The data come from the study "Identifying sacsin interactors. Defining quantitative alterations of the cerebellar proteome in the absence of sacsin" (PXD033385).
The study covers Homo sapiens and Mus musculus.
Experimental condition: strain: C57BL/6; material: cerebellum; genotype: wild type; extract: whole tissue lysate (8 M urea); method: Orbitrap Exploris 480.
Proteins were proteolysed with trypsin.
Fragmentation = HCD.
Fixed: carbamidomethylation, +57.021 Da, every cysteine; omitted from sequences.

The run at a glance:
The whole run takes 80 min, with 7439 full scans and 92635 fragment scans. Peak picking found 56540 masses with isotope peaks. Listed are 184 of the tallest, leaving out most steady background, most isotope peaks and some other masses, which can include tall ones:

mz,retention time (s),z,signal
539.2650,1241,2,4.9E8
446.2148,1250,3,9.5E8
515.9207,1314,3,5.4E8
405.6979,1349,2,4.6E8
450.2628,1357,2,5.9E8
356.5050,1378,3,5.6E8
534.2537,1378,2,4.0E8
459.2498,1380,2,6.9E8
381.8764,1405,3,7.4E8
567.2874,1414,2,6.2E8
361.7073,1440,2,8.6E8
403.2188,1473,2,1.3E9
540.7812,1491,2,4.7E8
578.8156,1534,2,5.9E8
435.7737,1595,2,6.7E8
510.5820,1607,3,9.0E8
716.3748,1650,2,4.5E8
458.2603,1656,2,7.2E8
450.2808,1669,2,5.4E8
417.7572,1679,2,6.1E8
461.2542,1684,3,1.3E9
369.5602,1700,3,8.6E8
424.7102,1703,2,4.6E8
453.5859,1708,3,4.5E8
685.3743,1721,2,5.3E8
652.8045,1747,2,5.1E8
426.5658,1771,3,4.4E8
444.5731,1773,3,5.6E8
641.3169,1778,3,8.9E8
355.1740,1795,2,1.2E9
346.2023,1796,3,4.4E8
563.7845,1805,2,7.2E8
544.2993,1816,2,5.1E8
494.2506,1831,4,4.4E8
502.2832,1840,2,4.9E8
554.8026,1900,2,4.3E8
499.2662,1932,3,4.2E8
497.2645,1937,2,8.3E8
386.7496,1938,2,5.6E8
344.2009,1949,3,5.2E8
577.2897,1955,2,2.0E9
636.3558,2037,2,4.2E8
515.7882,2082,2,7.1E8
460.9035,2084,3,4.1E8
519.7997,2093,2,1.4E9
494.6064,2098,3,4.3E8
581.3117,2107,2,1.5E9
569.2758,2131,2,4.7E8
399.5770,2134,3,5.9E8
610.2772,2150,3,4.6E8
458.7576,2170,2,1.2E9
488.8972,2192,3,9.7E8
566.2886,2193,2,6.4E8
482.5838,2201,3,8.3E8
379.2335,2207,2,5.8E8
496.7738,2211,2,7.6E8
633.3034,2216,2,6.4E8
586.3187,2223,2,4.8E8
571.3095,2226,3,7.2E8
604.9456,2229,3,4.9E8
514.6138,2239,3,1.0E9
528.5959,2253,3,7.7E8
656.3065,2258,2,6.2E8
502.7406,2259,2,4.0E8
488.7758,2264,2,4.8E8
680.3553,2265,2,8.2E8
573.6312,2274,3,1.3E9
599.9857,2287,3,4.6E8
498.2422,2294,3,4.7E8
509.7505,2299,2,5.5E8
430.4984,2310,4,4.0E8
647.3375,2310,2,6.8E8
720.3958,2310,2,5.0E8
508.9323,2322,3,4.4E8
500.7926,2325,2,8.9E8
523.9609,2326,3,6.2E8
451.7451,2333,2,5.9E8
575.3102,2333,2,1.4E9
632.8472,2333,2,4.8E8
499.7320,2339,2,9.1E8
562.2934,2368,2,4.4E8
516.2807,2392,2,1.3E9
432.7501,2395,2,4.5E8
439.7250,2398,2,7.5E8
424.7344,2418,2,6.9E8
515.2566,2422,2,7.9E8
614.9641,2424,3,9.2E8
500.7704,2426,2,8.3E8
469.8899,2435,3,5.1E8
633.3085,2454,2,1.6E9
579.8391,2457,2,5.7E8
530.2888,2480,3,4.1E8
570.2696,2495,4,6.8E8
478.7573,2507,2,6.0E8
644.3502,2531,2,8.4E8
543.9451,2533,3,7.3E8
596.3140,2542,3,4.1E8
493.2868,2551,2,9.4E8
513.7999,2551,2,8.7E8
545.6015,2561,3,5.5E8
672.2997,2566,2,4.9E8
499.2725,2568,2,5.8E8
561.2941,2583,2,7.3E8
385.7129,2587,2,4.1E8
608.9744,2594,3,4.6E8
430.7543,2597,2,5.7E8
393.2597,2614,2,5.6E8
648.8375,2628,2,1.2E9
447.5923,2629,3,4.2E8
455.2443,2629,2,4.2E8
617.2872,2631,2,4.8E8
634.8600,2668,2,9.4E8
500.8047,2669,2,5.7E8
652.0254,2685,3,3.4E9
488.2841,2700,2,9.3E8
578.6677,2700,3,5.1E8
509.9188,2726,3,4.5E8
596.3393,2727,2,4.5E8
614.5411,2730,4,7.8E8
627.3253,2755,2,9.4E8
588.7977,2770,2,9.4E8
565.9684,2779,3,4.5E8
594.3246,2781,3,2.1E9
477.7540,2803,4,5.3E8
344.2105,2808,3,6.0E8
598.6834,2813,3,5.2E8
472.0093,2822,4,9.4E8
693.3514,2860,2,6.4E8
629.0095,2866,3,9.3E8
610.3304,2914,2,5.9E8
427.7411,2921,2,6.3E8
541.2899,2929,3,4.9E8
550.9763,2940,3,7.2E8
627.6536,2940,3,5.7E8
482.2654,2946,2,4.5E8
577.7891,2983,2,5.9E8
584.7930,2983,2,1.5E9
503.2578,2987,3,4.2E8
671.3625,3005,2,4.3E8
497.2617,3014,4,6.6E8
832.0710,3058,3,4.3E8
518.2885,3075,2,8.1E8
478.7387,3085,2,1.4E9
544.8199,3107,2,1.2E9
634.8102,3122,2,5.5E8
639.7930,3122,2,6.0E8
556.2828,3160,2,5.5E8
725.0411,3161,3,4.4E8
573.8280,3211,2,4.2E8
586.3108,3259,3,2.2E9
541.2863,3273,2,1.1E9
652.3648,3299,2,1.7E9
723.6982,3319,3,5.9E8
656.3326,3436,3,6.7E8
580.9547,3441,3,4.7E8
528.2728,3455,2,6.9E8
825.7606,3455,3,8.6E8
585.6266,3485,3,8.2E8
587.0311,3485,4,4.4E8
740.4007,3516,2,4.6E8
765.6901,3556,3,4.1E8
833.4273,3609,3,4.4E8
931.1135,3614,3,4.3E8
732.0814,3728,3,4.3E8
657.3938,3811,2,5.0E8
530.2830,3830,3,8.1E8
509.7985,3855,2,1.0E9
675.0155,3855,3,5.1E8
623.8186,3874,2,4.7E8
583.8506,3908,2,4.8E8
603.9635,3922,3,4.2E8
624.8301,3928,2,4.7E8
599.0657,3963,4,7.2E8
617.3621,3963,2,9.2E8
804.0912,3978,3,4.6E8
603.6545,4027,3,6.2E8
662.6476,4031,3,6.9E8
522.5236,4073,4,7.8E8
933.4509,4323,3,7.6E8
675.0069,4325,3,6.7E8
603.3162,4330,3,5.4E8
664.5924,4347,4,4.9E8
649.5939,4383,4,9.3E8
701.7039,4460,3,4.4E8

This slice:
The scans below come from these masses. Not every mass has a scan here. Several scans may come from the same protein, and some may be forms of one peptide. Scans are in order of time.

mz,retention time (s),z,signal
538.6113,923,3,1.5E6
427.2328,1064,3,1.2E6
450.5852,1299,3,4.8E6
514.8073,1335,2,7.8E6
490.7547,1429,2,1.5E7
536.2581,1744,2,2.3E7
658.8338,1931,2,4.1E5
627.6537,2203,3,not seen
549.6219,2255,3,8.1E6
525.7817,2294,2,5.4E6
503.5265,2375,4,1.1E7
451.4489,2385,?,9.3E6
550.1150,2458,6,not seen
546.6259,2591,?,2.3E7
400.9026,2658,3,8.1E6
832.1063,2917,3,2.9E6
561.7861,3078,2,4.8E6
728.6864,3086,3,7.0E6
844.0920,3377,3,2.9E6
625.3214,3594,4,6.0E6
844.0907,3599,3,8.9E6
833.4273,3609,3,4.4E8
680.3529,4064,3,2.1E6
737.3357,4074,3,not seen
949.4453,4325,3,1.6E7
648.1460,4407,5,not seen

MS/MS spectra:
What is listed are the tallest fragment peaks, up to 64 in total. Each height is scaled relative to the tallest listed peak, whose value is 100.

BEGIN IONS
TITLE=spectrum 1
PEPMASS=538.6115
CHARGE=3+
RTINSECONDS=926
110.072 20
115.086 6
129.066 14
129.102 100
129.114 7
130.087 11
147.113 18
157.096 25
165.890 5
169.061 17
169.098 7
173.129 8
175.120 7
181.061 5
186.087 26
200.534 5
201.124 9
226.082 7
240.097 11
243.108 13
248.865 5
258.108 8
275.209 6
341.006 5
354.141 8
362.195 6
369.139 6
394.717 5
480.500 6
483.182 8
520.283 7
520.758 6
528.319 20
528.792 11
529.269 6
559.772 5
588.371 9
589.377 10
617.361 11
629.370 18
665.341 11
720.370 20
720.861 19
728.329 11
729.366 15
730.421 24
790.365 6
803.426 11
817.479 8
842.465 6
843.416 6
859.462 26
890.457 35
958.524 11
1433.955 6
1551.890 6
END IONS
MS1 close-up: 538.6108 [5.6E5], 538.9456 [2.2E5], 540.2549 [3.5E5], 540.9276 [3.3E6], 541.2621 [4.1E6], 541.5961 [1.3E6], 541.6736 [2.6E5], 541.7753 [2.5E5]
Marked peaks:
| m/z | ion |
|---|---|
| 147.113 | y1 +K |
| 528.319 | y5 |
| 629.370 | y6 +T |
| 730.421 | y7 +T |
| 859.462 | y8 +E |
| 958.524 | y9 +V |
| 665.341 | y12(2+) +NQE |
| 729.366 | y13(2+) +Q |
| 157.096 | b2 +GV |
| 130.087 | y1-NH3 |
| 720.370 | y13-H2O(2+) |
| 720.861 | y13-NH3(2+) |
| 129.102 | a2 |
| 129.066 | internal GA |
| 240.097 | internal QE-H2O |
| 243.108 | internal QN |
| 258.108 | internal QE |
| 129.114 | R immonium |
Putative peptide: GVQNQEVETTGARPK
Match confidence: 99%

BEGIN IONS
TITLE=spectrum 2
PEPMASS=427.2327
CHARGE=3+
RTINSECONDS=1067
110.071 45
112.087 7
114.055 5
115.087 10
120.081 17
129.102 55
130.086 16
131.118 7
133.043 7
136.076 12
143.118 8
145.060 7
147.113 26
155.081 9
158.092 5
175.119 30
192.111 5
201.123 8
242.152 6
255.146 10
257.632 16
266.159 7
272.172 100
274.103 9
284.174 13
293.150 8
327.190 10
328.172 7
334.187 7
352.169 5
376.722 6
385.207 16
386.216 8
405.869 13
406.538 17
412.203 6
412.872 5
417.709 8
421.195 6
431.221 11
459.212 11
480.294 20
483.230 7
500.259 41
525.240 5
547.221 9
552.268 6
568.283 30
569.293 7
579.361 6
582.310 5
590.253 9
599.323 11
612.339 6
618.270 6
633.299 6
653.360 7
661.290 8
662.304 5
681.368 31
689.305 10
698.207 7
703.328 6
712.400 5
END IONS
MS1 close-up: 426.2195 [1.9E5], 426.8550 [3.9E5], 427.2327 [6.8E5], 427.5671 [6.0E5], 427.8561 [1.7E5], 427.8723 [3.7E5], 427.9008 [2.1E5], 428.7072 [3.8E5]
Marked peaks:
| m/z | ion |
|---|---|
| 175.119 | y1 +R |
| 272.172 | y2 +P |
| 386.216 | y3 +N |
| 500.259 | y4 +N |
| 599.323 | y5 +V |
| 712.400 | y6 +L |
| 568.283 | b6 |
| 681.368 | b7 +L |
| 255.146 | y2-NH3 |
| 483.230 | y4-NH3 |
| 582.310 | y5-NH3 |
| 158.092 | a3 |
| 112.087 | R-NH3 immonium |
Putative peptide: GGARPELVNNPR
Match confidence: 99%

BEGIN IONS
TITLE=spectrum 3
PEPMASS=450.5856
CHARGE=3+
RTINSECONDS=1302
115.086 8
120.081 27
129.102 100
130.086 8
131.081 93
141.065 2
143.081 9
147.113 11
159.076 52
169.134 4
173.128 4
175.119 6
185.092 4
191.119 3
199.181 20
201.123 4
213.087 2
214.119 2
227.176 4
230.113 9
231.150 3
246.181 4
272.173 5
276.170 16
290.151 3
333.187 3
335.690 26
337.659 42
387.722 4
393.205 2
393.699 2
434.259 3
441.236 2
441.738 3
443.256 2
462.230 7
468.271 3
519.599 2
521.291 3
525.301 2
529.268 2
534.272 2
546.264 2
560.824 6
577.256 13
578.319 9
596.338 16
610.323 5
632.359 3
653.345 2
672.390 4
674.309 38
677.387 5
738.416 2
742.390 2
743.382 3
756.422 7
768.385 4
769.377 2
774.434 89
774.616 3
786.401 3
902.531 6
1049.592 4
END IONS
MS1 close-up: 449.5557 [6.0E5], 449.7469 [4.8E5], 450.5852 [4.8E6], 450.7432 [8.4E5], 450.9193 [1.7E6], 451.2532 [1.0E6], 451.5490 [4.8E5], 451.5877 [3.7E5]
Marked peaks:
| m/z | ion |
|---|---|
| 147.113 | y1 +K |
| 246.181 | y2 +V |
| 434.259 | y4 +TS |
| 521.291 | y5 +S |
| 578.319 | y6 +G |
| 677.387 | y7 +V |
| 774.434 | y8 +P |
| 387.722 | y8(2+) |
| 902.531 | y9 +K |
| 1049.592 | y10 +F |
| 525.301 | y10(2+) |
| 560.824 | y11(2+) +A |
| 596.338 | y12(2+) +A |
| 159.076 | b2 +SA |
| 230.113 | b3 +A |
| 129.102 | y1-H2O |
| 130.086 | y1-NH3 |
| 756.422 | y8-H2O |
| 443.256 | y9-NH3(2+) |
| 141.065 | b2-H2O |
| 131.081 | a2 |
| 115.086 | internal AA-CO |
| 143.081 | internal AA |
| 214.119 | internal AAA |
| 276.170 | internal FK |
| 290.151 | internal AAF |
| 120.081 | F immonium |
Putative peptide: SAAAFKPVGSTSVK
Match confidence: 99%

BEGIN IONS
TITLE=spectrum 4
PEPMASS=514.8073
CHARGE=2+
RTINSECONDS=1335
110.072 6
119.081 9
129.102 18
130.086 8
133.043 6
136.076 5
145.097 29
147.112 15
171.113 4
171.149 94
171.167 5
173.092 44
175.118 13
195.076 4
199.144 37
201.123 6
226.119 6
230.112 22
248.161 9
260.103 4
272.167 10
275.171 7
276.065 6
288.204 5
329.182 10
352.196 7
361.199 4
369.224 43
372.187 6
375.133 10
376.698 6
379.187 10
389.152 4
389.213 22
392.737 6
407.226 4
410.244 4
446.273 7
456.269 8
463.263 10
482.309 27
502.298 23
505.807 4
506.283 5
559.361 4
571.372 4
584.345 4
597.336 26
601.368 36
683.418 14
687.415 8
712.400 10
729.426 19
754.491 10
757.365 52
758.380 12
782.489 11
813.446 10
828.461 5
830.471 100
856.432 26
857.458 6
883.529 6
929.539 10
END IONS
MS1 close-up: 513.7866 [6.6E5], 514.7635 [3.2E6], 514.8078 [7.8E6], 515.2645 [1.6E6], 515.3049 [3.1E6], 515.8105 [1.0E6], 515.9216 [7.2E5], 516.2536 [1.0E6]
Marked peaks:
| m/z | ion |
|---|---|
| 147.112 | y1 +K |
| 275.171 | y3 +GA |
| 389.213 | y4 +N |
| 502.298 | y5 +I |
| 601.368 | y6 +V |
| 729.426 | y7 +Q |
| 830.471 | y8 +T |
| 929.539 | y9 +V |
| 199.144 | b2 +VV |
| 129.102 | y1-H2O |
| 130.086 | y1-NH3 |
| 201.123 | y2-NH3 |
| 372.187 | y4-NH3 |
| 584.345 | y6-NH3 |
| 712.400 | y7-NH3 |
| 813.446 | y8-NH3 |
| 407.226 | y8-NH3(2+) |
| 456.269 | y9-H2O(2+) |
| 410.244 | b4-H2O |
| 171.149 | a2 |
| 505.807 | p-H2O(2+) |
| 230.112 | internal TQ |
| 329.182 | internal VTQ |
Putative peptide: VVTQVINGAK
Match confidence: 99%
Probable second peptide in the scan: TAVCDIPPR/2 at m/z 514.76, with b2 173.092, y1 175.118, y3 369.224, y4 482.309, y5 597.336, y6 757.365, y7 856.432

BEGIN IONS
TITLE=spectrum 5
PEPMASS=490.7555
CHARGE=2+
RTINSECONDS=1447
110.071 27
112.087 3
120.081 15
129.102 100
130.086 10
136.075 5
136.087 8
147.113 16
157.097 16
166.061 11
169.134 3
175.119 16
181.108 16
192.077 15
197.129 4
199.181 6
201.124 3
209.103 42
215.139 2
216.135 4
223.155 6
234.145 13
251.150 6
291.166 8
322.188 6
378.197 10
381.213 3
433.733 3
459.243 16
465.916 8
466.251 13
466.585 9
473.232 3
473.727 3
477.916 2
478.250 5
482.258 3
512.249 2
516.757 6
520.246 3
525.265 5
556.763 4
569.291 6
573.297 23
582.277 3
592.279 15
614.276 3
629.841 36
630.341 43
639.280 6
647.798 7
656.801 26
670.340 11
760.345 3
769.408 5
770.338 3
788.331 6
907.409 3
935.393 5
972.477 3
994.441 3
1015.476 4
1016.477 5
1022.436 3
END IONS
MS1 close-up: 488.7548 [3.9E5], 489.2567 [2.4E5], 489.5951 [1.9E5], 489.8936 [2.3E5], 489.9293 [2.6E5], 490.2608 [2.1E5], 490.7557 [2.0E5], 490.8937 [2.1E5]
Marked peaks:
| m/z | ion |
|---|---|
| 147.113 | y1 +K |
| 234.145 | y2 +S |
| 381.213 | y3 +F |
| 482.258 | y4 +T |
| 569.291 | y5 +S |
| 670.340 | y6 +T |
| 769.408 | y7 +V |
| 433.733 | y8(2+) +P |
| 129.102 | y1-H2O |
| 130.086 | y1-NH3 |
| 216.135 | y2-H2O |
| 120.081 | F immonium |
Putative peptide: NPVTSTFSK
Match confidence: 90%

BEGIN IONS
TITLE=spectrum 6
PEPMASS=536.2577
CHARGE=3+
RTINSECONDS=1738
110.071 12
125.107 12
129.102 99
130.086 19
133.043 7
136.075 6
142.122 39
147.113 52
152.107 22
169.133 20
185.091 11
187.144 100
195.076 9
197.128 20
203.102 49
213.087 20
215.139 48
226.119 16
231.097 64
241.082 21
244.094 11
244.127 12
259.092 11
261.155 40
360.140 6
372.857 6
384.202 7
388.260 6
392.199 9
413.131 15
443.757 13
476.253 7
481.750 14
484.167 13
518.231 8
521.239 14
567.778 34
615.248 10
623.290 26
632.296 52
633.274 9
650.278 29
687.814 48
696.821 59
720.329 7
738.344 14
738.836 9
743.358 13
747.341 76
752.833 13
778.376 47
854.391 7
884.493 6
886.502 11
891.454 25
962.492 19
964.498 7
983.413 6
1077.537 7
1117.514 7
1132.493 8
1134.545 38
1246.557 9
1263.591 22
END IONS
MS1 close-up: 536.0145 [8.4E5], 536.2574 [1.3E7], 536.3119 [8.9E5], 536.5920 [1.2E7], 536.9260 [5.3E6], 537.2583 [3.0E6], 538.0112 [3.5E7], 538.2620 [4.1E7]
Marked peaks:
| m/z | ion |
|---|---|
| 147.113 | y1 +K |
| 261.155 | y2 +N |
| 392.199 | y3 +M |
| 521.239 | y4 +E |
| 650.278 | y5 +E |
| 778.376 | y6 +K |
| 891.454 | y7 +L |
| 962.492 | y8 +A |
| 481.750 | y8(2+) |
| 1077.537 | y9 +D |
| 1134.545 | y10 +G |
| 567.778 | y10(2+) |
| 1263.591 | y11 +E |
| 632.296 | y11(2+) |
| 696.821 | y12(2+) +E |
| 747.341 | y13(2+) +T |
| 215.139 | b2 +LT |
| 129.102 | y1-H2O |
| 130.086 | y1-NH3 |
| 244.127 | y2-NH3 |
| 1117.514 | y10-NH3 |
| 1246.557 | y11-NH3 |
| 623.290 | y11-H2O(2+) |
| 687.814 | y12-H2O(2+) |
| 738.344 | y13-H2O(2+) |
| 738.836 | y13-NH3(2+) |
| 197.128 | b2-H2O |
| 187.144 | a2 |
| 203.102 | internal TE-CO |
| 213.087 | internal TE-H2O |
| 231.097 | internal TE |
| 241.082 | internal EE-H2O |
| 244.094 | internal GDA |
| 259.092 | internal EE |
| 360.140 | internal TEE |
| 518.231 | internal KEEM |
Putative peptide: LTEEGDALKEEMNK
Match confidence: 99%

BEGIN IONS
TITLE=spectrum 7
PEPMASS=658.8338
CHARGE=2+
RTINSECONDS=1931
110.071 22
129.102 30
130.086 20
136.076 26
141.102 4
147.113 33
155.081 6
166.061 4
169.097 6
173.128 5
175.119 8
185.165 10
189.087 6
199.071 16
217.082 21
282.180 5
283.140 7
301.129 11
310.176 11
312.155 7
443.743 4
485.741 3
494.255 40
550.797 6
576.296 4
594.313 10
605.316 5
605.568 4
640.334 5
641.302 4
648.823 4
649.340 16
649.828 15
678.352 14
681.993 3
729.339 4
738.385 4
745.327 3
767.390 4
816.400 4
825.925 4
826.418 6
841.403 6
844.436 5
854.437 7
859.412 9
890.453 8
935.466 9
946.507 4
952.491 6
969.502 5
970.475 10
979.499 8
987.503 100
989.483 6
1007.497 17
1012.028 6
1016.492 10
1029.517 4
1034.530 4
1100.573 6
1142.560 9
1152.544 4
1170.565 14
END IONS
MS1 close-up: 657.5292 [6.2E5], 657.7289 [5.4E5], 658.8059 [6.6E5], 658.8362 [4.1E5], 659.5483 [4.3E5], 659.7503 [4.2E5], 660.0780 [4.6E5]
Marked peaks:
| m/z | ion |
|---|---|
| 147.113 | y1 +K |
| 310.176 | y2 +Y |
| 890.453 | y6 |
| 987.503 | y7 +P |
| 494.255 | y7(2+) |
| 550.797 | y8(2+) +I |
| 594.313 | y9(2+) +S |
| 217.082 | b2 +ES |
| 844.436 | b7 |
| 1007.497 | b8 +Y |
| 1170.565 | b9 +Y |
| 129.102 | y1-H2O |
| 130.086 | y1-NH3 |
| 970.475 | y7-NH3 |
| 485.741 | y7-NH3(2+) |
| 199.071 | b2-H2O |
| 312.155 | b3-H2O |
| 826.418 | b7-H2O |
| 989.483 | b8-H2O |
| 1152.544 | b9-H2O |
| 189.087 | a2 |
| 979.499 | a8 |
| 1142.560 | a9 |
| 649.828 | p-H2O(2+) |
| 841.403 | internal PNRFYY |
| 136.076 | Y immonium |
Putative peptide: ESIPNRFYYK
Match confidence: 99%

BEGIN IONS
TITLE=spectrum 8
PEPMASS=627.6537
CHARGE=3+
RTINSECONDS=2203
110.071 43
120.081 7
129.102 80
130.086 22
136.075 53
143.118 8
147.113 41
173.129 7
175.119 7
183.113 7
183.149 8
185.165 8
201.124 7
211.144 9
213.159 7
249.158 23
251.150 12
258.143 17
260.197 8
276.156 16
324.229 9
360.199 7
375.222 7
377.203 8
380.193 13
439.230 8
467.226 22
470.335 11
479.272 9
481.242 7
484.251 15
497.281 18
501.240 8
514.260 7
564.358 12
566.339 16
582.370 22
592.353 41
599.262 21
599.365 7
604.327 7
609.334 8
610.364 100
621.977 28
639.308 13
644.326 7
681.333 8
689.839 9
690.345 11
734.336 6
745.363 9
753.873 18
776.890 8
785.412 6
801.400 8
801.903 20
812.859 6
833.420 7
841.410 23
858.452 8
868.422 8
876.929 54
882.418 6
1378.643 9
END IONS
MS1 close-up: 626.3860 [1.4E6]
Marked peaks:
| m/z | ion |
|---|---|
| 147.113 | y1 +K |
| 276.156 | y2 +E |
| 375.222 | y3 +V |
| 604.327 | y5 +TQ |
| 776.890 | y12(2+) |
| 841.410 | y13(2+) +E |
| 876.929 | y14(2+) +A |
| 501.240 | b8(2+) |
| 639.308 | b10(2+) +YL |
| 689.839 | b11(2+) +T |
| 753.873 | b12(2+) +Q |
| 129.102 | y1-H2O |
| 130.086 | y1-NH3 |
| 258.143 | y2-H2O |
| 868.422 | y14-NH3(2+) |
| 183.113 | b2-NH3 |
| 681.333 | b11-NH3(2+) |
| 745.363 | b12-NH3(2+) |
| 621.977 | p-NH3(3+) |
| 136.075 | Y immonium |
| 690.345 | b11(2+) isotope |
Putative peptide: KAENTRWDYLTQVEK
Match confidence: 99%

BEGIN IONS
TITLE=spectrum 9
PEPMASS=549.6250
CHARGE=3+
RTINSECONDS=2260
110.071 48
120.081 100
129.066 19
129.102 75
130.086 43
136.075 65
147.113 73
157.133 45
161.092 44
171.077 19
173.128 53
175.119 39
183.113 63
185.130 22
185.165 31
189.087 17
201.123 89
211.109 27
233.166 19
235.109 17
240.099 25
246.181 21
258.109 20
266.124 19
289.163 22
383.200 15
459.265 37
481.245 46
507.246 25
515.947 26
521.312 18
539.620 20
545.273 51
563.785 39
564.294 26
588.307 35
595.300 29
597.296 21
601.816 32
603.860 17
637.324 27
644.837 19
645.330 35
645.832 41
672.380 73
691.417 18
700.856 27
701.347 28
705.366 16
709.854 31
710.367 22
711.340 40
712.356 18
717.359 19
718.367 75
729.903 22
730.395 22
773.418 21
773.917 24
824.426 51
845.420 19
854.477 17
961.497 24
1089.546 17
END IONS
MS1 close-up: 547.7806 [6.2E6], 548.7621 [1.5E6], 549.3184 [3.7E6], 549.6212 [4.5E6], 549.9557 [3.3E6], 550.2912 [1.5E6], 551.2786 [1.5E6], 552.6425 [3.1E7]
Marked peaks:
| m/z | ion |
|---|---|
| 147.113 | y1 +K |
| 246.181 | y2 +V |
| 521.312 | y4 +FQ |
| 691.417 | y6 +GL |
| 854.477 | y7 +Y |
| 603.860 | y10(2+) +RPV |
| 672.380 | y11(2+) +H |
| 729.903 | y12(2+) +D |
| 773.418 | y13(2+) +S |
| 515.947 | y13(3+) |
| 189.087 | b2 +TS |
| 507.246 | b9(2+) |
| 563.785 | b10(2+) +L |
| 637.324 | b11(2+) +F |
| 701.347 | b12(2+) +Q |
| 129.102 | y1-H2O |
| 130.086 | y1-NH3 |
| 171.077 | b2-H2O |
| 161.092 | a2 |
| 481.245 | internal YGLF |
| 110.071 | H immonium |
| 120.081 | F immonium |
| 136.075 | Y immonium |
| 773.917 | y13(2+) isotope |
Putative peptide: TSDHRPVYGLFQVK
Match confidence: 99%

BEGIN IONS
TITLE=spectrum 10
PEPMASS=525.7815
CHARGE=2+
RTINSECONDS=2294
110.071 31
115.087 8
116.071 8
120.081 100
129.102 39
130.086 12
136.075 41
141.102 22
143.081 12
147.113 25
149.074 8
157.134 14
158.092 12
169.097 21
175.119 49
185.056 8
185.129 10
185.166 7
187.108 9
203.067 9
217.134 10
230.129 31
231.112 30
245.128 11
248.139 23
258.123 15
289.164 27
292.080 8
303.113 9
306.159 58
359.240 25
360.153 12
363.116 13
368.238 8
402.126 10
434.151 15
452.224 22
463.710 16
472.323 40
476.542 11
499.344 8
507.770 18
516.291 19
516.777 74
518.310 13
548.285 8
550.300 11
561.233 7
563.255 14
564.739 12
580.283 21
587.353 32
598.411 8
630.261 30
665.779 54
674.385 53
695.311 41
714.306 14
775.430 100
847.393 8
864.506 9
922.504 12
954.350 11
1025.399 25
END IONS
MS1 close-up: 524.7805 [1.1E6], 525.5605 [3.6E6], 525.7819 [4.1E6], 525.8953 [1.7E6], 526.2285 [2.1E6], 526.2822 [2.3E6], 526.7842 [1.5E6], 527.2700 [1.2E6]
Marked peaks:
| m/z | ion |
|---|---|
| 175.119 | y1 +R |
| 359.240 | y3 +AL |
| 472.323 | y4 +I |
| 587.353 | y5 +D |
| 674.385 | y6 +S |
| 775.430 | y7 +T |
| 922.504 | y8 +F |
| 158.092 | y1-NH3 |
| 258.123 | b2-H2O |
| 360.153 | b3-NH3 |
| 561.233 | b5-H2O |
| 248.139 | a2 |
| 516.777 | p-H2O(2+) |
| 120.081 | F immonium |
Putative peptide: QFTSDIALR
Match confidence: 99%

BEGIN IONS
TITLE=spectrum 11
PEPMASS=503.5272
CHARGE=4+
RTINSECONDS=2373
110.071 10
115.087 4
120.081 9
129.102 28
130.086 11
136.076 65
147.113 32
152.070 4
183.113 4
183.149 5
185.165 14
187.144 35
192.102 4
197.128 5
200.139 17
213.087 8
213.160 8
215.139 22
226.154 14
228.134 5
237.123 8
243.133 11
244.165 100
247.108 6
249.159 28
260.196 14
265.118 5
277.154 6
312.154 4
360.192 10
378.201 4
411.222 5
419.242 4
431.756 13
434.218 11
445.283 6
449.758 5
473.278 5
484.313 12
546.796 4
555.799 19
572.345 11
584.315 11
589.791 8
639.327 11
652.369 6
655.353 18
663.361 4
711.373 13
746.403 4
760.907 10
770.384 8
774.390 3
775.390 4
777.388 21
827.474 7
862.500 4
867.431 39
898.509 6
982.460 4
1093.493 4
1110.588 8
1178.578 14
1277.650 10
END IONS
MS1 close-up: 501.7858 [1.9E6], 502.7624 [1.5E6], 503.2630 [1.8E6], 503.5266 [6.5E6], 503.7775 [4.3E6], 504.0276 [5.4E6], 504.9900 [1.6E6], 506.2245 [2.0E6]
Marked peaks:
| m/z | ion |
|---|---|
| 147.113 | y1 +K |
| 244.165 | y2 +P |
| 827.474 | y7 |
| 898.509 | y8 +A |
| 449.758 | y8(2+) |
| 1110.588 | y10 +PD |
| 555.799 | y10(2+) |
| 711.373 | y13(2+) +LT(-h2o)D |
| 760.907 | y14(2+) +V |
| 277.154 | b2 +LY |
| 378.201 | b3 +T |
| 129.102 | y1-H2O |
| 130.086 | y1-NH3 |
| 226.154 | y2-H2O |
| 546.796 | y10-H2O(2+) |
| 360.192 | b3-H2O |
| 473.278 | b4-H2O |
| 572.345 | b5-H2O |
| 249.159 | a2 |
| 185.165 | internal LV-CO |
| 187.144 | internal TL-CO |
| 197.128 | internal LT(-h2o) |
| 213.087 | internal DP |
| 213.160 | internal LV |
| 215.139 | internal TL |
| 237.123 | internal YT-CO |
| 247.108 | internal YT-H2O |
| 265.118 | internal YT |
| 312.154 | internal LT(-h2o)D |
| 411.222 | internal VLT(-h2o)D |
| 584.315 | internal PSRKD |
| 136.076 | Y immonium |
Putative peptide: LYTLVLT(-h2o)DPDAPSRKDPK
Match confidence: 65%
Alternative assignments: LYTLVLTD(-h2o)PDAPSRKDPK - 25%
These differ only in where the modification sits.

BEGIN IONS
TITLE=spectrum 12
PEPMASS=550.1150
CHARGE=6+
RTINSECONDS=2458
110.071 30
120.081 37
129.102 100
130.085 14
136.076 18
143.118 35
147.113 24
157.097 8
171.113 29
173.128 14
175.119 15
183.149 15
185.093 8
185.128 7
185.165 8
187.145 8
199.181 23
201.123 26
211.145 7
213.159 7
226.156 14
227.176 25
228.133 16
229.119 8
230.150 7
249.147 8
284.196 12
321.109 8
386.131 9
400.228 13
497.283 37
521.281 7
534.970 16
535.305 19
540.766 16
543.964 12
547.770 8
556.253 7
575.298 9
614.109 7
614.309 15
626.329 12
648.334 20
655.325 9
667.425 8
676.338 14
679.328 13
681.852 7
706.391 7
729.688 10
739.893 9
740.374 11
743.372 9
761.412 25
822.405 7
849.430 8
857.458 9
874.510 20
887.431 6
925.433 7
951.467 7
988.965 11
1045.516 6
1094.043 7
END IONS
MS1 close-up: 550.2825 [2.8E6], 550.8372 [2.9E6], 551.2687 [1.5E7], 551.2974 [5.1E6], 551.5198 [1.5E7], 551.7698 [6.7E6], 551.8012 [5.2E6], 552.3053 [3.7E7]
Marked peaks:
| m/z | ion |
|---|---|
| 147.113 | y1 +K |
| 575.298 | y5 |
| 988.965 | y16(2+) |
| 1045.516 | y17(2+) +I |
| 1094.043 | y18(2+) +P |
| 729.688 | y18(3+) |
| 230.150 | b2 +TK |
| 129.102 | y1-H2O |
| 130.085 | y1-NH3 |
| 110.071 | H immonium |
| 120.081 | F immonium |
| 136.076 | Y immonium |
Putative peptide: TKPSSHFVPKPIEVCMYREPSLHEIGEK
Match confidence: 60%
Alternative assignments: anything else - 40%

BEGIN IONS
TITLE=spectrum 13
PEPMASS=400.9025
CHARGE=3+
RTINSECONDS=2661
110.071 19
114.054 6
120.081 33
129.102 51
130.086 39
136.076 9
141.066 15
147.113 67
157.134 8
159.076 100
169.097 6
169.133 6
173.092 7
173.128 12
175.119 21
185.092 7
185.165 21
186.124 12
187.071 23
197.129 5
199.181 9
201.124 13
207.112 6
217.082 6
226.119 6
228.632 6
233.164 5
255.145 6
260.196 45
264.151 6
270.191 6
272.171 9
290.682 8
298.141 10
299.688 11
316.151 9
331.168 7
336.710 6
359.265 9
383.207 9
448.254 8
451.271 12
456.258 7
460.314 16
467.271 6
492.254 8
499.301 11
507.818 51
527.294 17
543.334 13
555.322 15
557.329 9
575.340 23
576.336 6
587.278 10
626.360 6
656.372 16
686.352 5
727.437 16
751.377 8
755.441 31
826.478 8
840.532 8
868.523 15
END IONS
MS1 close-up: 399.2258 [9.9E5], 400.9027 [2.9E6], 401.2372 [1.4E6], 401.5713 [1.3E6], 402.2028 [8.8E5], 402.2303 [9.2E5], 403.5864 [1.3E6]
Marked peaks:
| m/z | ion |
|---|---|
| 147.113 | y1 +K |
| 260.196 | y2 +L |
| 359.265 | y3 +V |
| 460.314 | y4 +T |
| 575.340 | y5 +D |
| 451.271 | y8(2+) +RAV |
| 507.818 | y9(2+) +L |
| 543.334 | y10(2+) +A |
| 187.071 | b2 +DA |
| 456.258 | b4 +LR |
| 228.632 | b4(2+) |
| 527.294 | b5 +A |
| 264.151 | b5(2+) |
| 626.360 | b6 +V |
| 129.102 | y1-H2O |
| 130.086 | y1-NH3 |
| 557.329 | y5-H2O |
| 727.437 | y7-H2O |
| 499.301 | y9-NH3(2+) |
| 255.145 | b5-H2O(2+) |
| 159.076 | a2 |
| 173.128 | internal TV-CO |
| 201.124 | internal TV |
| 217.082 | internal DT |
| 270.191 | internal LR |
| 298.141 | internal VDT-H2O |
| 316.151 | internal VDT |
Putative peptide: DALRAVDTVLK
Match confidence: 99%

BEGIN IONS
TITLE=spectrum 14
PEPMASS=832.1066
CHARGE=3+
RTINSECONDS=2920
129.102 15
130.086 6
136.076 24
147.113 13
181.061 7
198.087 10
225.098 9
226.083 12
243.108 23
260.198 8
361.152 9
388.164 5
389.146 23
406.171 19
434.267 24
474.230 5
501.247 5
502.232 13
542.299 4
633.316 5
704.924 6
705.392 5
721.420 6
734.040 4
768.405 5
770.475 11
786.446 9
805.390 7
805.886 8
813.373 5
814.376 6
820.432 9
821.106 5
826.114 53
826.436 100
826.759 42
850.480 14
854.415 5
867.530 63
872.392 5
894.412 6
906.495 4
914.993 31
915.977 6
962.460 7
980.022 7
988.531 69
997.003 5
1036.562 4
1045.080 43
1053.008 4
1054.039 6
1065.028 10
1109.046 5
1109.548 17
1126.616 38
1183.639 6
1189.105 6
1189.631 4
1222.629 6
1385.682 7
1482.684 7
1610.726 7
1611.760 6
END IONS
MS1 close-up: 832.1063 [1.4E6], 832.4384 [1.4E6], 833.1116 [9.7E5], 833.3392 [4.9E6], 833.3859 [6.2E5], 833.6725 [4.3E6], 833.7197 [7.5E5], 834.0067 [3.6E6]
Marked peaks:
| m/z | ion |
|---|---|
| 147.113 | y1 +K |
| 260.198 | y2 +L |
| 770.475 | y7 |
| 867.530 | y8 +P |
| 434.267 | y8(2+) |
| 704.924 | y12(2+) |
| 786.446 | y13(2+) +Y |
| 850.480 | y14(2+) +Q |
| 914.993 | y15(2+) +E |
| 988.531 | y16(2+) +F |
| 1045.080 | y17(2+) +L |
| 1126.616 | y18(2+) +Y |
| 1183.639 | y19(2+) +N |
| 243.108 | b2 +QN |
| 406.171 | b3 +Y |
| 129.102 | y1-H2O |
| 130.086 | y1-NH3 |
| 906.495 | y15-NH3(2+) |
| 980.022 | y16-NH3(2+) |
| 1036.562 | y17-NH3(2+) |
| 225.098 | b2-H2O |
| 226.083 | b2-NH3 |
| 388.164 | b3-H2O |
| 389.146 | b3-NH3 |
| 501.247 | b4-H2O |
| 502.232 | b4-NH3 |
| 1482.684 | b11-NH3 |
| 805.390 | b12-H2O(2+) |
| 805.886 | b12-NH3(2+) |
| 854.415 | b13-NH3(2+) |
| 1053.008 | b17-NH3(2+) |
| 1109.046 | b18-H2O(2+) |
| 1109.548 | b18-NH3(2+) |
| 826.114 | p-H2O(3+) |
| 826.436 | p-NH3(3+) |
| 136.076 | Y immonium |
Putative peptide: QNYLFEQYREQKPPATQLLK
Match confidence: 99%

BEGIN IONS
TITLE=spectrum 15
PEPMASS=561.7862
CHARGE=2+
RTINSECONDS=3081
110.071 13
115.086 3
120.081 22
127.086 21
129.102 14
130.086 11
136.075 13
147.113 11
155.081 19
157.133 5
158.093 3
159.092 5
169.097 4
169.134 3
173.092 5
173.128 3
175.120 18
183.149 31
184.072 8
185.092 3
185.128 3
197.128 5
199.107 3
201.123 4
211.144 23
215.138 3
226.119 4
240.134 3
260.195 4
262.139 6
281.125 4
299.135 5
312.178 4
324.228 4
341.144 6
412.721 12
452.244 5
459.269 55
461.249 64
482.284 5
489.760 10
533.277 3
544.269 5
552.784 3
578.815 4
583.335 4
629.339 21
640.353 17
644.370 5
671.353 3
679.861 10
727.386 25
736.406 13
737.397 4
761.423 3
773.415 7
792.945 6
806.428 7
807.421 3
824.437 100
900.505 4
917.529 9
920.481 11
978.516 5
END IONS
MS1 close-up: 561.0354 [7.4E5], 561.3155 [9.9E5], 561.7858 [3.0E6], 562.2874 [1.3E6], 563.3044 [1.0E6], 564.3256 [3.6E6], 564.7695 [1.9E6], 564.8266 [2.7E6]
Marked peaks:
| m/z | ion |
|---|---|
| 175.120 | y1 +R |
| 312.178 | y2 +H |
| 482.284 | y4 +GL |
| 583.335 | y5 +T |
| 640.353 | y6 +G |
| 727.386 | y7 +S |
| 824.437 | y8 +P |
| 412.721 | y8(2+) |
| 461.249 | y9(2+) +P |
| 978.516 | y10 +G |
| 489.760 | y10(2+) |
| 533.277 | y11(2+) +S |
| 299.135 | b4 |
| 158.093 | y1-NH3 |
| 806.428 | y8-H2O |
| 452.244 | y9-H2O(2+) |
| 184.072 | b3-H2O |
| 281.125 | b4-H2O |
| 552.784 | p-H2O(2+) |
| 127.086 | internal GP-CO |
| 155.081 | internal GP |
| 185.092 | internal PS |
| 110.071 | H immonium |
Putative peptide: GSGPPSGTGLHR
Match confidence: 99%

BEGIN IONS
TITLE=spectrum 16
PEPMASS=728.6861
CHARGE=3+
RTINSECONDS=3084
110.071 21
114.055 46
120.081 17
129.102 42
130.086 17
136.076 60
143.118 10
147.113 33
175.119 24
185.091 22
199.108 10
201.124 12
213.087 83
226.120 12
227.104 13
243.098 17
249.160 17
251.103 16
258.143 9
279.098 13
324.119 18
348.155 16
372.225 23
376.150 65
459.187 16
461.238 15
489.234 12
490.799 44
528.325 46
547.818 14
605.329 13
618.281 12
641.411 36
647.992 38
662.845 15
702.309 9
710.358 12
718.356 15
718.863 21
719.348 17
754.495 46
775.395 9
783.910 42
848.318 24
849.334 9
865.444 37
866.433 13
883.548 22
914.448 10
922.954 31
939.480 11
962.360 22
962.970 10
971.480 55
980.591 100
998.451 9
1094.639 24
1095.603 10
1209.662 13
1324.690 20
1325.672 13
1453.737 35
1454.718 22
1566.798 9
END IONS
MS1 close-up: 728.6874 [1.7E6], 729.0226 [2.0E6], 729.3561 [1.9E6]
Marked peaks:
| m/z | ion |
|---|---|
| 147.113 | y1 +K |
| 372.225 | y3 +PQ |
| 528.325 | y4 +R |
| 641.411 | y5 +I |
| 754.495 | y6 +L |
| 883.548 | y7 +E |
| 980.591 | y8 +P |
| 490.799 | y8(2+) |
| 1094.639 | y9 +N |
| 547.818 | y9(2+) |
| 1209.662 | y10 +D |
| 605.329 | y10(2+) |
| 1324.690 | y11 +D |
| 662.845 | y11(2+) |
| 1453.737 | y12 +E |
| 1566.798 | y13 +I |
| 783.910 | y13(2+) |
| 865.444 | y14(2+) +Y |
| 922.954 | y15(2+) +D |
| 971.480 | y16(2+) +P |
| 647.992 | y16(3+) |
| 114.055 | b1 +(ac)-A |
| 243.098 | b2 +E |
| 129.102 | y1-H2O |
| 130.086 | y1-NH3 |
| 258.143 | y2-NH3 |
| 718.356 | y12-H2O(2+) |
| 718.863 | y12-NH3(2+) |
| 775.395 | y13-NH3(2+) |
| 914.448 | y15-NH3(2+) |
| 962.970 | y16-NH3(2+) |
| 185.091 | internal PD-CO |
| 199.108 | internal EP-CO |
| 213.087 | internal PD |
| 226.120 | internal PQ |
| 227.104 | internal EP |
| 251.103 | internal DY-CO |
| 279.098 | internal DY |
| 376.150 | internal PDY |
| 489.234 | internal PDYI |
| 618.281 | internal PDYIE |
| 136.076 | Y immonium |
Putative peptide: (ac)-AEPDYIEDDNPELIRPQK
Match confidence: 99%

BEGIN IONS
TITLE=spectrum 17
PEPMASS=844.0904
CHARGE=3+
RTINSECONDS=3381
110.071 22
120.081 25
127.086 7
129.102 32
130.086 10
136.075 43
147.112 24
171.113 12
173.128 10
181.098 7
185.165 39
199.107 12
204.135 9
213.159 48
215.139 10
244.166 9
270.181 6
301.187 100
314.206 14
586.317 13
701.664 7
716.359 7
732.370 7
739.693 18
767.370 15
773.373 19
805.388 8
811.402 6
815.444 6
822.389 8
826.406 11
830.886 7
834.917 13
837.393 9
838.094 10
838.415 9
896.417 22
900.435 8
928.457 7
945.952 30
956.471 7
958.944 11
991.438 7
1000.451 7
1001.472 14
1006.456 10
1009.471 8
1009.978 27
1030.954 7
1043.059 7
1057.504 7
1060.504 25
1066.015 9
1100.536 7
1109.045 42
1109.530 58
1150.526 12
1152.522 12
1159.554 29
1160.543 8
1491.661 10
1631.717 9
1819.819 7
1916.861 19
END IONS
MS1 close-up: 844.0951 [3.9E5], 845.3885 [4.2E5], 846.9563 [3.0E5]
Marked peaks:
| m/z | ion |
|---|---|
| 147.112 | y1 +K |
| 204.135 | y2 +G |
| 301.187 | y3 +P |
| 586.317 | y6 +GLD |
| 896.417 | y16(2+) |
| 945.952 | y17(2+) +V |
| 1009.978 | y18(2+) +Q |
| 1060.504 | y19(2+) +T |
| 739.693 | y20(3+) +P |
| 1159.554 | y21(2+) +T |
| 773.373 | y21(3+) |
| 213.159 | b2 +VL |
| 314.206 | b3 +T |
| 129.102 | y1-H2O |
| 130.086 | y1-NH3 |
| 822.389 | y15-NH3(2+) |
| 185.165 | a2 |
| 838.094 | p-H2O(3+) |
| 838.415 | p-NH3(3+) |
| 171.113 | internal GL |
| 181.098 | internal TP-H2O |
| 199.107 | internal TP |
| 215.139 | internal LT |
Putative peptide: VLTPTQVMNRPSSISW(diox)DGLDPGK
Match confidence: 85%
Alternative assignments: anything else - 15%

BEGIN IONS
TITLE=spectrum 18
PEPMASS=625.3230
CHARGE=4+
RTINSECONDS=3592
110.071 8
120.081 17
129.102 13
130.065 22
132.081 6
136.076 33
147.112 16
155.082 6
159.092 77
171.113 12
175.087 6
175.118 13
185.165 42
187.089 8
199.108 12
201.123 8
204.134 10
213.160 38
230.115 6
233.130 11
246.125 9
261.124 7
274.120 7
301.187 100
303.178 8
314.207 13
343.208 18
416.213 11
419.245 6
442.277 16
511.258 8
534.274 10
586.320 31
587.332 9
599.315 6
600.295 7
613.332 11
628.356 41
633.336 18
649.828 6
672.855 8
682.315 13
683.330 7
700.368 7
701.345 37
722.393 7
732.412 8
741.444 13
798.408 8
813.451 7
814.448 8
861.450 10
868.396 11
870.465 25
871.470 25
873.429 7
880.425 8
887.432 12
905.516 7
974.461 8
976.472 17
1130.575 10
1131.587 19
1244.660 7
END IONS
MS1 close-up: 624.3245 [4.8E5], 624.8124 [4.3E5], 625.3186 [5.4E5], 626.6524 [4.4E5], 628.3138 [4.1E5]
Against scan 17, the neutral mass is about 31.99 Da lighter. Shared peaks include scan 17's b2, b3, y1, y2, y3 and y6. Moved by the same mass, divided by the ion's charge: scan 17's y16(2+) to 880.425.
Marked peaks:
| m/z | ion |
|---|---|
| 147.112 | y1 +K |
| 204.134 | y2 +G |
| 301.187 | y3 +P |
| 416.213 | y4 +D |
| 586.320 | y6 +GL |
| 701.345 | y7 +D |
| 887.432 | y8 +W |
| 974.461 | y9 +S |
| 880.425 | y16(2+) |
| 213.160 | b2 +VL |
| 314.207 | b3 +T |
| 129.102 | y1-H2O |
| 683.330 | y7-H2O |
| 185.165 | a2 |
| 155.082 | internal PG |
| 171.113 | internal GL |
| 199.108 | internal TP |
| 201.123 | internal SI |
| 230.115 | internal TQ |
| 246.125 | internal SW-CO |
| 274.120 | internal SW |
| 159.092 | W immonium |
Putative peptide: VLTPTQVMNRPSSISWDGLDPGK
Match confidence: 99%
Probable second peptide in the scan: LQQTQAQVDEVVDIMR/3 at m/z 624.99, with y1 175.118, y3 419.245, y4 534.274, b5 599.315, y5 633.336, y6 732.412, b7 798.408, y7 861.450, y8 976.472

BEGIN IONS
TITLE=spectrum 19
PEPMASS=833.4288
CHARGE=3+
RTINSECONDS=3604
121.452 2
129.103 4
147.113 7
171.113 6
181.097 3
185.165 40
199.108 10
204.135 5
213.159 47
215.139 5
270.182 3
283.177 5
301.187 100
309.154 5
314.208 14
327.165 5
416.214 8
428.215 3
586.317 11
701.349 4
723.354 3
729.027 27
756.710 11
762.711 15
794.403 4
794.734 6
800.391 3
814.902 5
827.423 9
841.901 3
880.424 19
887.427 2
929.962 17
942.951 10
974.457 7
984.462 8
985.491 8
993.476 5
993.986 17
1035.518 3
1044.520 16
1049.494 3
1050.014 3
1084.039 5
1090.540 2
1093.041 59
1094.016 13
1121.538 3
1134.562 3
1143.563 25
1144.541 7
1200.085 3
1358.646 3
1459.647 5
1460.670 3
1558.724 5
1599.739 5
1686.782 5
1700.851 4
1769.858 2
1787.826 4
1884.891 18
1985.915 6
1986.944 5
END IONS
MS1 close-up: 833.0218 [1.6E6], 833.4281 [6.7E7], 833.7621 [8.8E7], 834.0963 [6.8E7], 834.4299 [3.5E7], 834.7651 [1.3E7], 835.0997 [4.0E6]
Same neutral mass as scan 18, at another charge and at about the same time. Recurring here: that scan's y2, y3, y4, y6, y7, y8, y9 and y16(2+).
Marked peaks:
| m/z | ion |
|---|---|
| 147.113 | y1 +K |
| 204.135 | y2 +G |
| 301.187 | y3 +P |
| 416.214 | y4 +D |
| 586.317 | y6 +GL |
| 701.349 | y7 +D |
| 887.427 | y8 +W |
| 974.457 | y9 +S |
| 1358.646 | y13 |
| 814.902 | y15(2+) +NR |
| 880.424 | y16(2+) +M |
| 929.962 | y17(2+) +V |
| 1986.944 | y18 +Q |
| 993.986 | y18(2+) |
| 1044.520 | y19(2+) +T |
| 1093.041 | y20(2+) +P |
| 729.027 | y20(3+) |
| 1143.563 | y21(2+) +T |
| 762.711 | y21(3+) |
| 1200.085 | y22(2+) +L |
| 213.159 | b2 +VL |
| 314.208 | b3 +T |
| 985.491 | b18(2+) |
| 129.103 | y1-H2O |
| 283.177 | y3-H2O |
| 1035.518 | y19-H2O(2+) |
| 1084.039 | y20-H2O(2+) |
| 1134.562 | y21-H2O(2+) |
| 1090.540 | b20-H2O(2+) |
| 185.165 | a2 |
| 827.423 | p-H2O(3+) |
| 171.113 | internal GL |
| 181.097 | internal TP-H2O |
| 199.108 | internal TP |
| 215.139 | internal LT |
| 309.154 | internal PTQ-H2O |
| 327.165 | internal PTQ |
| 428.215 | internal TPTQ |
Putative peptide: VLTPTQVMNRPSSISWDGLDPGK
Match confidence: 99%

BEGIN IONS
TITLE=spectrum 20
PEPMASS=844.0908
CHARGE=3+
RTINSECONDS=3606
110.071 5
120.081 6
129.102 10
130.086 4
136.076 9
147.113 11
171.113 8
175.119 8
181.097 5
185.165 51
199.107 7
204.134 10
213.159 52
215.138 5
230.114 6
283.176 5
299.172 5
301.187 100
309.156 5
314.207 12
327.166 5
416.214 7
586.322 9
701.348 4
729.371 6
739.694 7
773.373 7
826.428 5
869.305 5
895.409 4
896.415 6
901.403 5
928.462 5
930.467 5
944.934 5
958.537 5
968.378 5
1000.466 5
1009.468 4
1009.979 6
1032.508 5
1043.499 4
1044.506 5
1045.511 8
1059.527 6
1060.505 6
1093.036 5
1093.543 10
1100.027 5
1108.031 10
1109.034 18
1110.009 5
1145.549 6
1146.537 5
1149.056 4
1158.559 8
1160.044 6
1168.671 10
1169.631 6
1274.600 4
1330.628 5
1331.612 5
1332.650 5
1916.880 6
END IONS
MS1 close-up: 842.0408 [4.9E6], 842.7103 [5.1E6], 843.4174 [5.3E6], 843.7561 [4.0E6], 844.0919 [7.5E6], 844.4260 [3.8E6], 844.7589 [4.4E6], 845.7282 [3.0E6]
Compared with scan 19, this peptide measures about 31.99 Da heavier. Shared peaks include scan 19's b2, b3, y1, y2, y3, y4, y6 and y7. Shifted by that mass, divided by the ion's charge: scan 19's y16(2+) to 896.415, y18(2+) to 1009.979, y19(2+) to 1060.505, y20(2+) to 1109.034, y20(3+) to 739.694.
Marked peaks:
| m/z | ion |
|---|---|
| 147.113 | y1 +K |
| 204.134 | y2 +G |
| 301.187 | y3 +P |
| 416.214 | y4 +D |
| 586.322 | y6 +GL |
| 701.348 | y7 +D |
| 896.415 | y16(2+) |
| 1009.979 | y18(2+) +QV |
| 1060.505 | y19(2+) +T |
| 1109.034 | y20(2+) +P |
| 739.694 | y20(3+) |
| 773.373 | y21(3+) +T |
| 213.159 | b2 +VL |
| 314.207 | b3 +T |
| 129.102 | y1-H2O |
| 130.086 | y1-NH3 |
| 283.176 | y3-H2O |
| 1100.027 | y20-H2O(2+) |
| 185.165 | a2 |
| 171.113 | internal GL |
| 181.097 | internal TP-H2O |
| 199.107 | internal TP |
| 215.138 | internal LT |
| 230.114 | internal TQ |
| 309.156 | internal PTQ-H2O |
| 327.166 | internal PTQ |
Putative peptide: VLTPTQVM(ox)NRPSSISW(ox)DGLDPGK
Match confidence: 50%
Alternative assignments: VLTPTQVM(ox)NRP(ox)SSISWDGLDPGK - 15%; VLTPTQVMNRP(ox)SSISW(ox)DGLDPGK - 5%; anything else - 30%
These differ only in where the modification sits.

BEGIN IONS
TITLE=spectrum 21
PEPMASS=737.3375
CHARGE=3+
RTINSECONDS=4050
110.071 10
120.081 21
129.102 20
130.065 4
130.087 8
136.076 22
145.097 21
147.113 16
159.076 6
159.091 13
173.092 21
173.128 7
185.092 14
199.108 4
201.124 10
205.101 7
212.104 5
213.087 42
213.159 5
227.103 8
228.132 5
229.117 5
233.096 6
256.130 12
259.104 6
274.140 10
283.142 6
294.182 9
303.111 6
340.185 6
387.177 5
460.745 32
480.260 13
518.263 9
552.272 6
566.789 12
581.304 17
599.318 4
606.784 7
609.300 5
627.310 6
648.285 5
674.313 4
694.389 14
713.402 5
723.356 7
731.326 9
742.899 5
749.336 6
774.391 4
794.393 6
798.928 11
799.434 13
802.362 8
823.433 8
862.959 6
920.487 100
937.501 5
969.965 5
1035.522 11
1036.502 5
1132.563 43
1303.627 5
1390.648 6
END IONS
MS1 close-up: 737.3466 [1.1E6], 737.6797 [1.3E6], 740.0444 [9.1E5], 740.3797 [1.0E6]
Marked peaks:
| m/z | ion |
|---|---|
| 147.113 | y1 +K |
| 294.182 | y2 +F |
| 480.260 | y3 +W |
| 581.304 | y4 +T |
| 694.389 | y5 +I |
| 823.433 | y6 +E |
| 920.487 | y7 +P |
| 460.745 | y7(2+) |
| 1035.522 | y8 +D |
| 1132.563 | y9 +P |
| 566.789 | y9(2+) |
| 1303.627 | y11 +GN |
| 1390.648 | y12 +S |
| 173.092 | b2 +TA |
| 274.140 | b3 +T |
| 518.263 | b5 +ML |
| 749.336 | b7 +CA |
| 129.102 | y1-H2O |
| 130.087 | y1-NH3 |
| 256.130 | b3-H2O |
| 731.326 | b7-H2O |
| 802.362 | b8-H2O |
| 145.097 | a2 |
| 159.076 | internal AS |
| 185.092 | internal PD-CO |
| 199.108 | internal PE-CO |
| 205.101 | internal TM-CO |
| 212.104 | internal NP |
| 213.087 | internal PD |
| 227.103 | internal PE |
| 233.096 | internal TM |
| 259.104 | internal SGN |
| 303.111 | internal CAA |
| 340.185 | internal PEI |
| 627.310 | internal PEITW |
| 120.081 | F immonium |
| 159.091 | W immonium |
Putative peptide: TATMLCAASGNPDPEITWFK
Match confidence: 90%

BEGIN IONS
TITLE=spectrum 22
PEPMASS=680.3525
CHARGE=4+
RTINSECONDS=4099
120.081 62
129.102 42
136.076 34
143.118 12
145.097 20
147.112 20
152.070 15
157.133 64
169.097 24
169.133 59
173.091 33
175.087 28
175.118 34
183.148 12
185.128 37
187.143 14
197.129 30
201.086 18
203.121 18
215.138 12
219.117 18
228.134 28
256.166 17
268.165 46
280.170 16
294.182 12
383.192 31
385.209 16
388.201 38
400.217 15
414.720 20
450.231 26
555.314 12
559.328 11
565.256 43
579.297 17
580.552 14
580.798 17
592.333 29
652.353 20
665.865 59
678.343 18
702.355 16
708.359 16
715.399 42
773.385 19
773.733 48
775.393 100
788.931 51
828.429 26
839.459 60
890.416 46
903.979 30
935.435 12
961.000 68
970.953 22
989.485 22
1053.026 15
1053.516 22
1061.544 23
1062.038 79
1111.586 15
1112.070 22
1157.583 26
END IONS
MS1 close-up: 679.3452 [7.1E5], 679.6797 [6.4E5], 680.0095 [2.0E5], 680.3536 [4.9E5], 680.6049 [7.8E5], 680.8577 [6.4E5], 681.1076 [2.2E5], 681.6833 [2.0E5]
Marked peaks:
| m/z | ion |
|---|---|
| 175.118 | y1 +R |
| 559.328 | y4 +VER |
| 280.170 | y4(2+) |
| 828.429 | y7 +PGD |
| 414.720 | y7(2+) |
| 592.333 | y10(2+) +NLK |
| 665.865 | y11(2+) +F |
| 715.399 | y12(2+) +V |
| 788.931 | y13(2+) +F |
| 839.459 | y14(2+) +T |
| 903.979 | y15(2+) +E |
| 961.000 | y16(2+) +N |
| 1062.038 | y17(2+) +W(ox) |
| 708.359 | y17(3+) |
| 1111.586 | y18(2+) +V |
| 773.733 | y19(3+) +P |
| 173.091 | b2 +AT |
| 400.217 | b4 +LN |
| 1053.026 | y17-H2O(2+) |
| 1053.516 | y17-NH3(2+) |
| 268.165 | b3-H2O |
| 383.192 | b4-NH3 |
| 145.097 | a2 |
| 169.133 | internal PV-CO |
| 187.143 | internal TL-CO |
| 197.129 | internal PV |
| 215.138 | internal TL |
| 228.134 | internal LN |
| 120.081 | F immonium |
Putative peptide: ATLNPVW(ox)NETFVFNLKPGDVERR
Match confidence: 90%

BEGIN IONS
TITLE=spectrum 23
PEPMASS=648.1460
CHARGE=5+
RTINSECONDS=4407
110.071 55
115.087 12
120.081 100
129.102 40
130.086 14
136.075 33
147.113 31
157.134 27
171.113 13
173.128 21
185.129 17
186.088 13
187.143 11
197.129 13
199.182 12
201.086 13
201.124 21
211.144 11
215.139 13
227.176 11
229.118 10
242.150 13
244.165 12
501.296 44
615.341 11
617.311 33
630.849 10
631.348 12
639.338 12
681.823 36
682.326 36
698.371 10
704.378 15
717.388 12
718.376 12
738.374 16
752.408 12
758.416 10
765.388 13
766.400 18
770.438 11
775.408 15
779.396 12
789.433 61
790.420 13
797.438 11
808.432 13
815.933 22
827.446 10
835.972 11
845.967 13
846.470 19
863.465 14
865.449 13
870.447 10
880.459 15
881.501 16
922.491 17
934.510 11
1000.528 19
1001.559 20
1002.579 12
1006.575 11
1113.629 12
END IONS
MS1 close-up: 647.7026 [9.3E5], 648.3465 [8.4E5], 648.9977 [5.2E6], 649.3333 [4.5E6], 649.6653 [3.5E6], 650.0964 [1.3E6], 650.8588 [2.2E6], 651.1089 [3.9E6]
Marked peaks:
| m/z | ion |
|---|---|
| 863.465 | y7 |
| 1000.528 | y8 +H |
| 1113.629 | y9 +L |
| 630.849 | y10(2+) +F |
| 704.378 | y11(2+) +F |
| 789.433 | y13(2+) +GL |
| 845.967 | y14(2+) +I |
| 881.501 | y15(2+) +A |
| 639.338 | b5 |
| 617.311 | b11(2+) |
| 681.823 | b12(2+) +E |
| 738.374 | b13(2+) +I |
| 752.408 | y12-NH3(2+) |
| 765.388 | b14-NH3(2+) |
| 242.150 | internal AIG |
| 110.071 | H immonium |
| 120.081 | F immonium |
| 136.075 | Y immonium |
| 631.348 | y10(2+) isotope |
| 682.326 | b12(2+) isotope |
| 846.470 | y14(2+) isotope |
Putative peptide: FKEPHAAFYAAEIAIGLFFLHNQGIIYR
Match confidence: 90%

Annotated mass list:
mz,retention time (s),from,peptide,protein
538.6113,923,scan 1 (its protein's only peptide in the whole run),GVQNQEVETTGARPK,Btbd8 (rests on one peptide)
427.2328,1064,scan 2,GGARPELVNNPR,Sphkap
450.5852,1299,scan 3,SAAAFKPVGSTSVK,Pdlim5
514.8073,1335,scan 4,VVTQVINGAK,Nrxn3
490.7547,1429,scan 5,NPVTSTFSK,Prkaa1
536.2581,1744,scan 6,LTEEGDALKEEMNK,Akap12
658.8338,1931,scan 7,ESIPNRFYYK,Enpp6
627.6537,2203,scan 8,KAENTRWDYLTQVEK,Cacybp
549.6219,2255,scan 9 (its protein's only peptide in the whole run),TSDHRPVYGLFQVK,Inpp5e (rests on one peptide)
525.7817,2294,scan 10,QFTSDIALR,Zyg11b
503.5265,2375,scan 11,LYTLVLT(-h2o)DPDAPSRKDPK (site uncertain),Pebp1
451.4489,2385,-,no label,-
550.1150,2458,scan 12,TKPSSHFVPKPIEVCMYREPSLHEIGEK (uncertain),"Fgf12, if the peptide is right"
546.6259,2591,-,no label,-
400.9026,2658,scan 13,DALRAVDTVLK,Enpp6
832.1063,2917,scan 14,QNYLFEQYREQKPPATQLLK,Cars1
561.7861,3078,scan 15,GSGPPSGTGLHR,Pebp1
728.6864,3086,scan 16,(ac)-AEPDYIEDDNPELIRPQK,Fam107b
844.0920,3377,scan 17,VLTPTQVMNRPSSISW(diox)DGLDPGK,Pebp1
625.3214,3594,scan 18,VLTPTQVMNRPSSISWDGLDPGK,Pebp1
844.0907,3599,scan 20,VLTPTQVM(ox)NRPSSISW(ox)DGLDPGK (uncertain),"Pebp1, if the peptide is right"
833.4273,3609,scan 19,VLTPTQVMNRPSSISWDGLDPGK,Pebp1
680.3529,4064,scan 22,ATLNPVW(ox)NETFVFNLKPGDVERR,Prkcg
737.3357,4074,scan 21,TATMLCAASGNPDPEITWFK,Ptprd (or a close relative)
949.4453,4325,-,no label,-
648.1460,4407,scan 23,FKEPHAAFYAAEIAIGLFFLHNQGIIYR,Prkcg

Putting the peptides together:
- Scans 7 and 13: 2 peptides of Glycerophosphocholine cholinephosphodiesterase ENPP6 (Enpp6, Q8BGN3). These scans cover residues 208-218 and 302-311 of its 440 residues.
- Scans 11, 15, 17, 18 and 19: 3 peptides of Phosphatidylethanolamine-binding protein 1 (Pebp1, P70296). These scans cover residues 40-80 and 108-119 of its 187 residues. Scan 20 may belong here too.
- Scans 22 and 23: 2 peptides of Protein kinase C gamma type (Prkcg, P63318). These scans cover residues 217-239 and 452-479 of its 697 residues.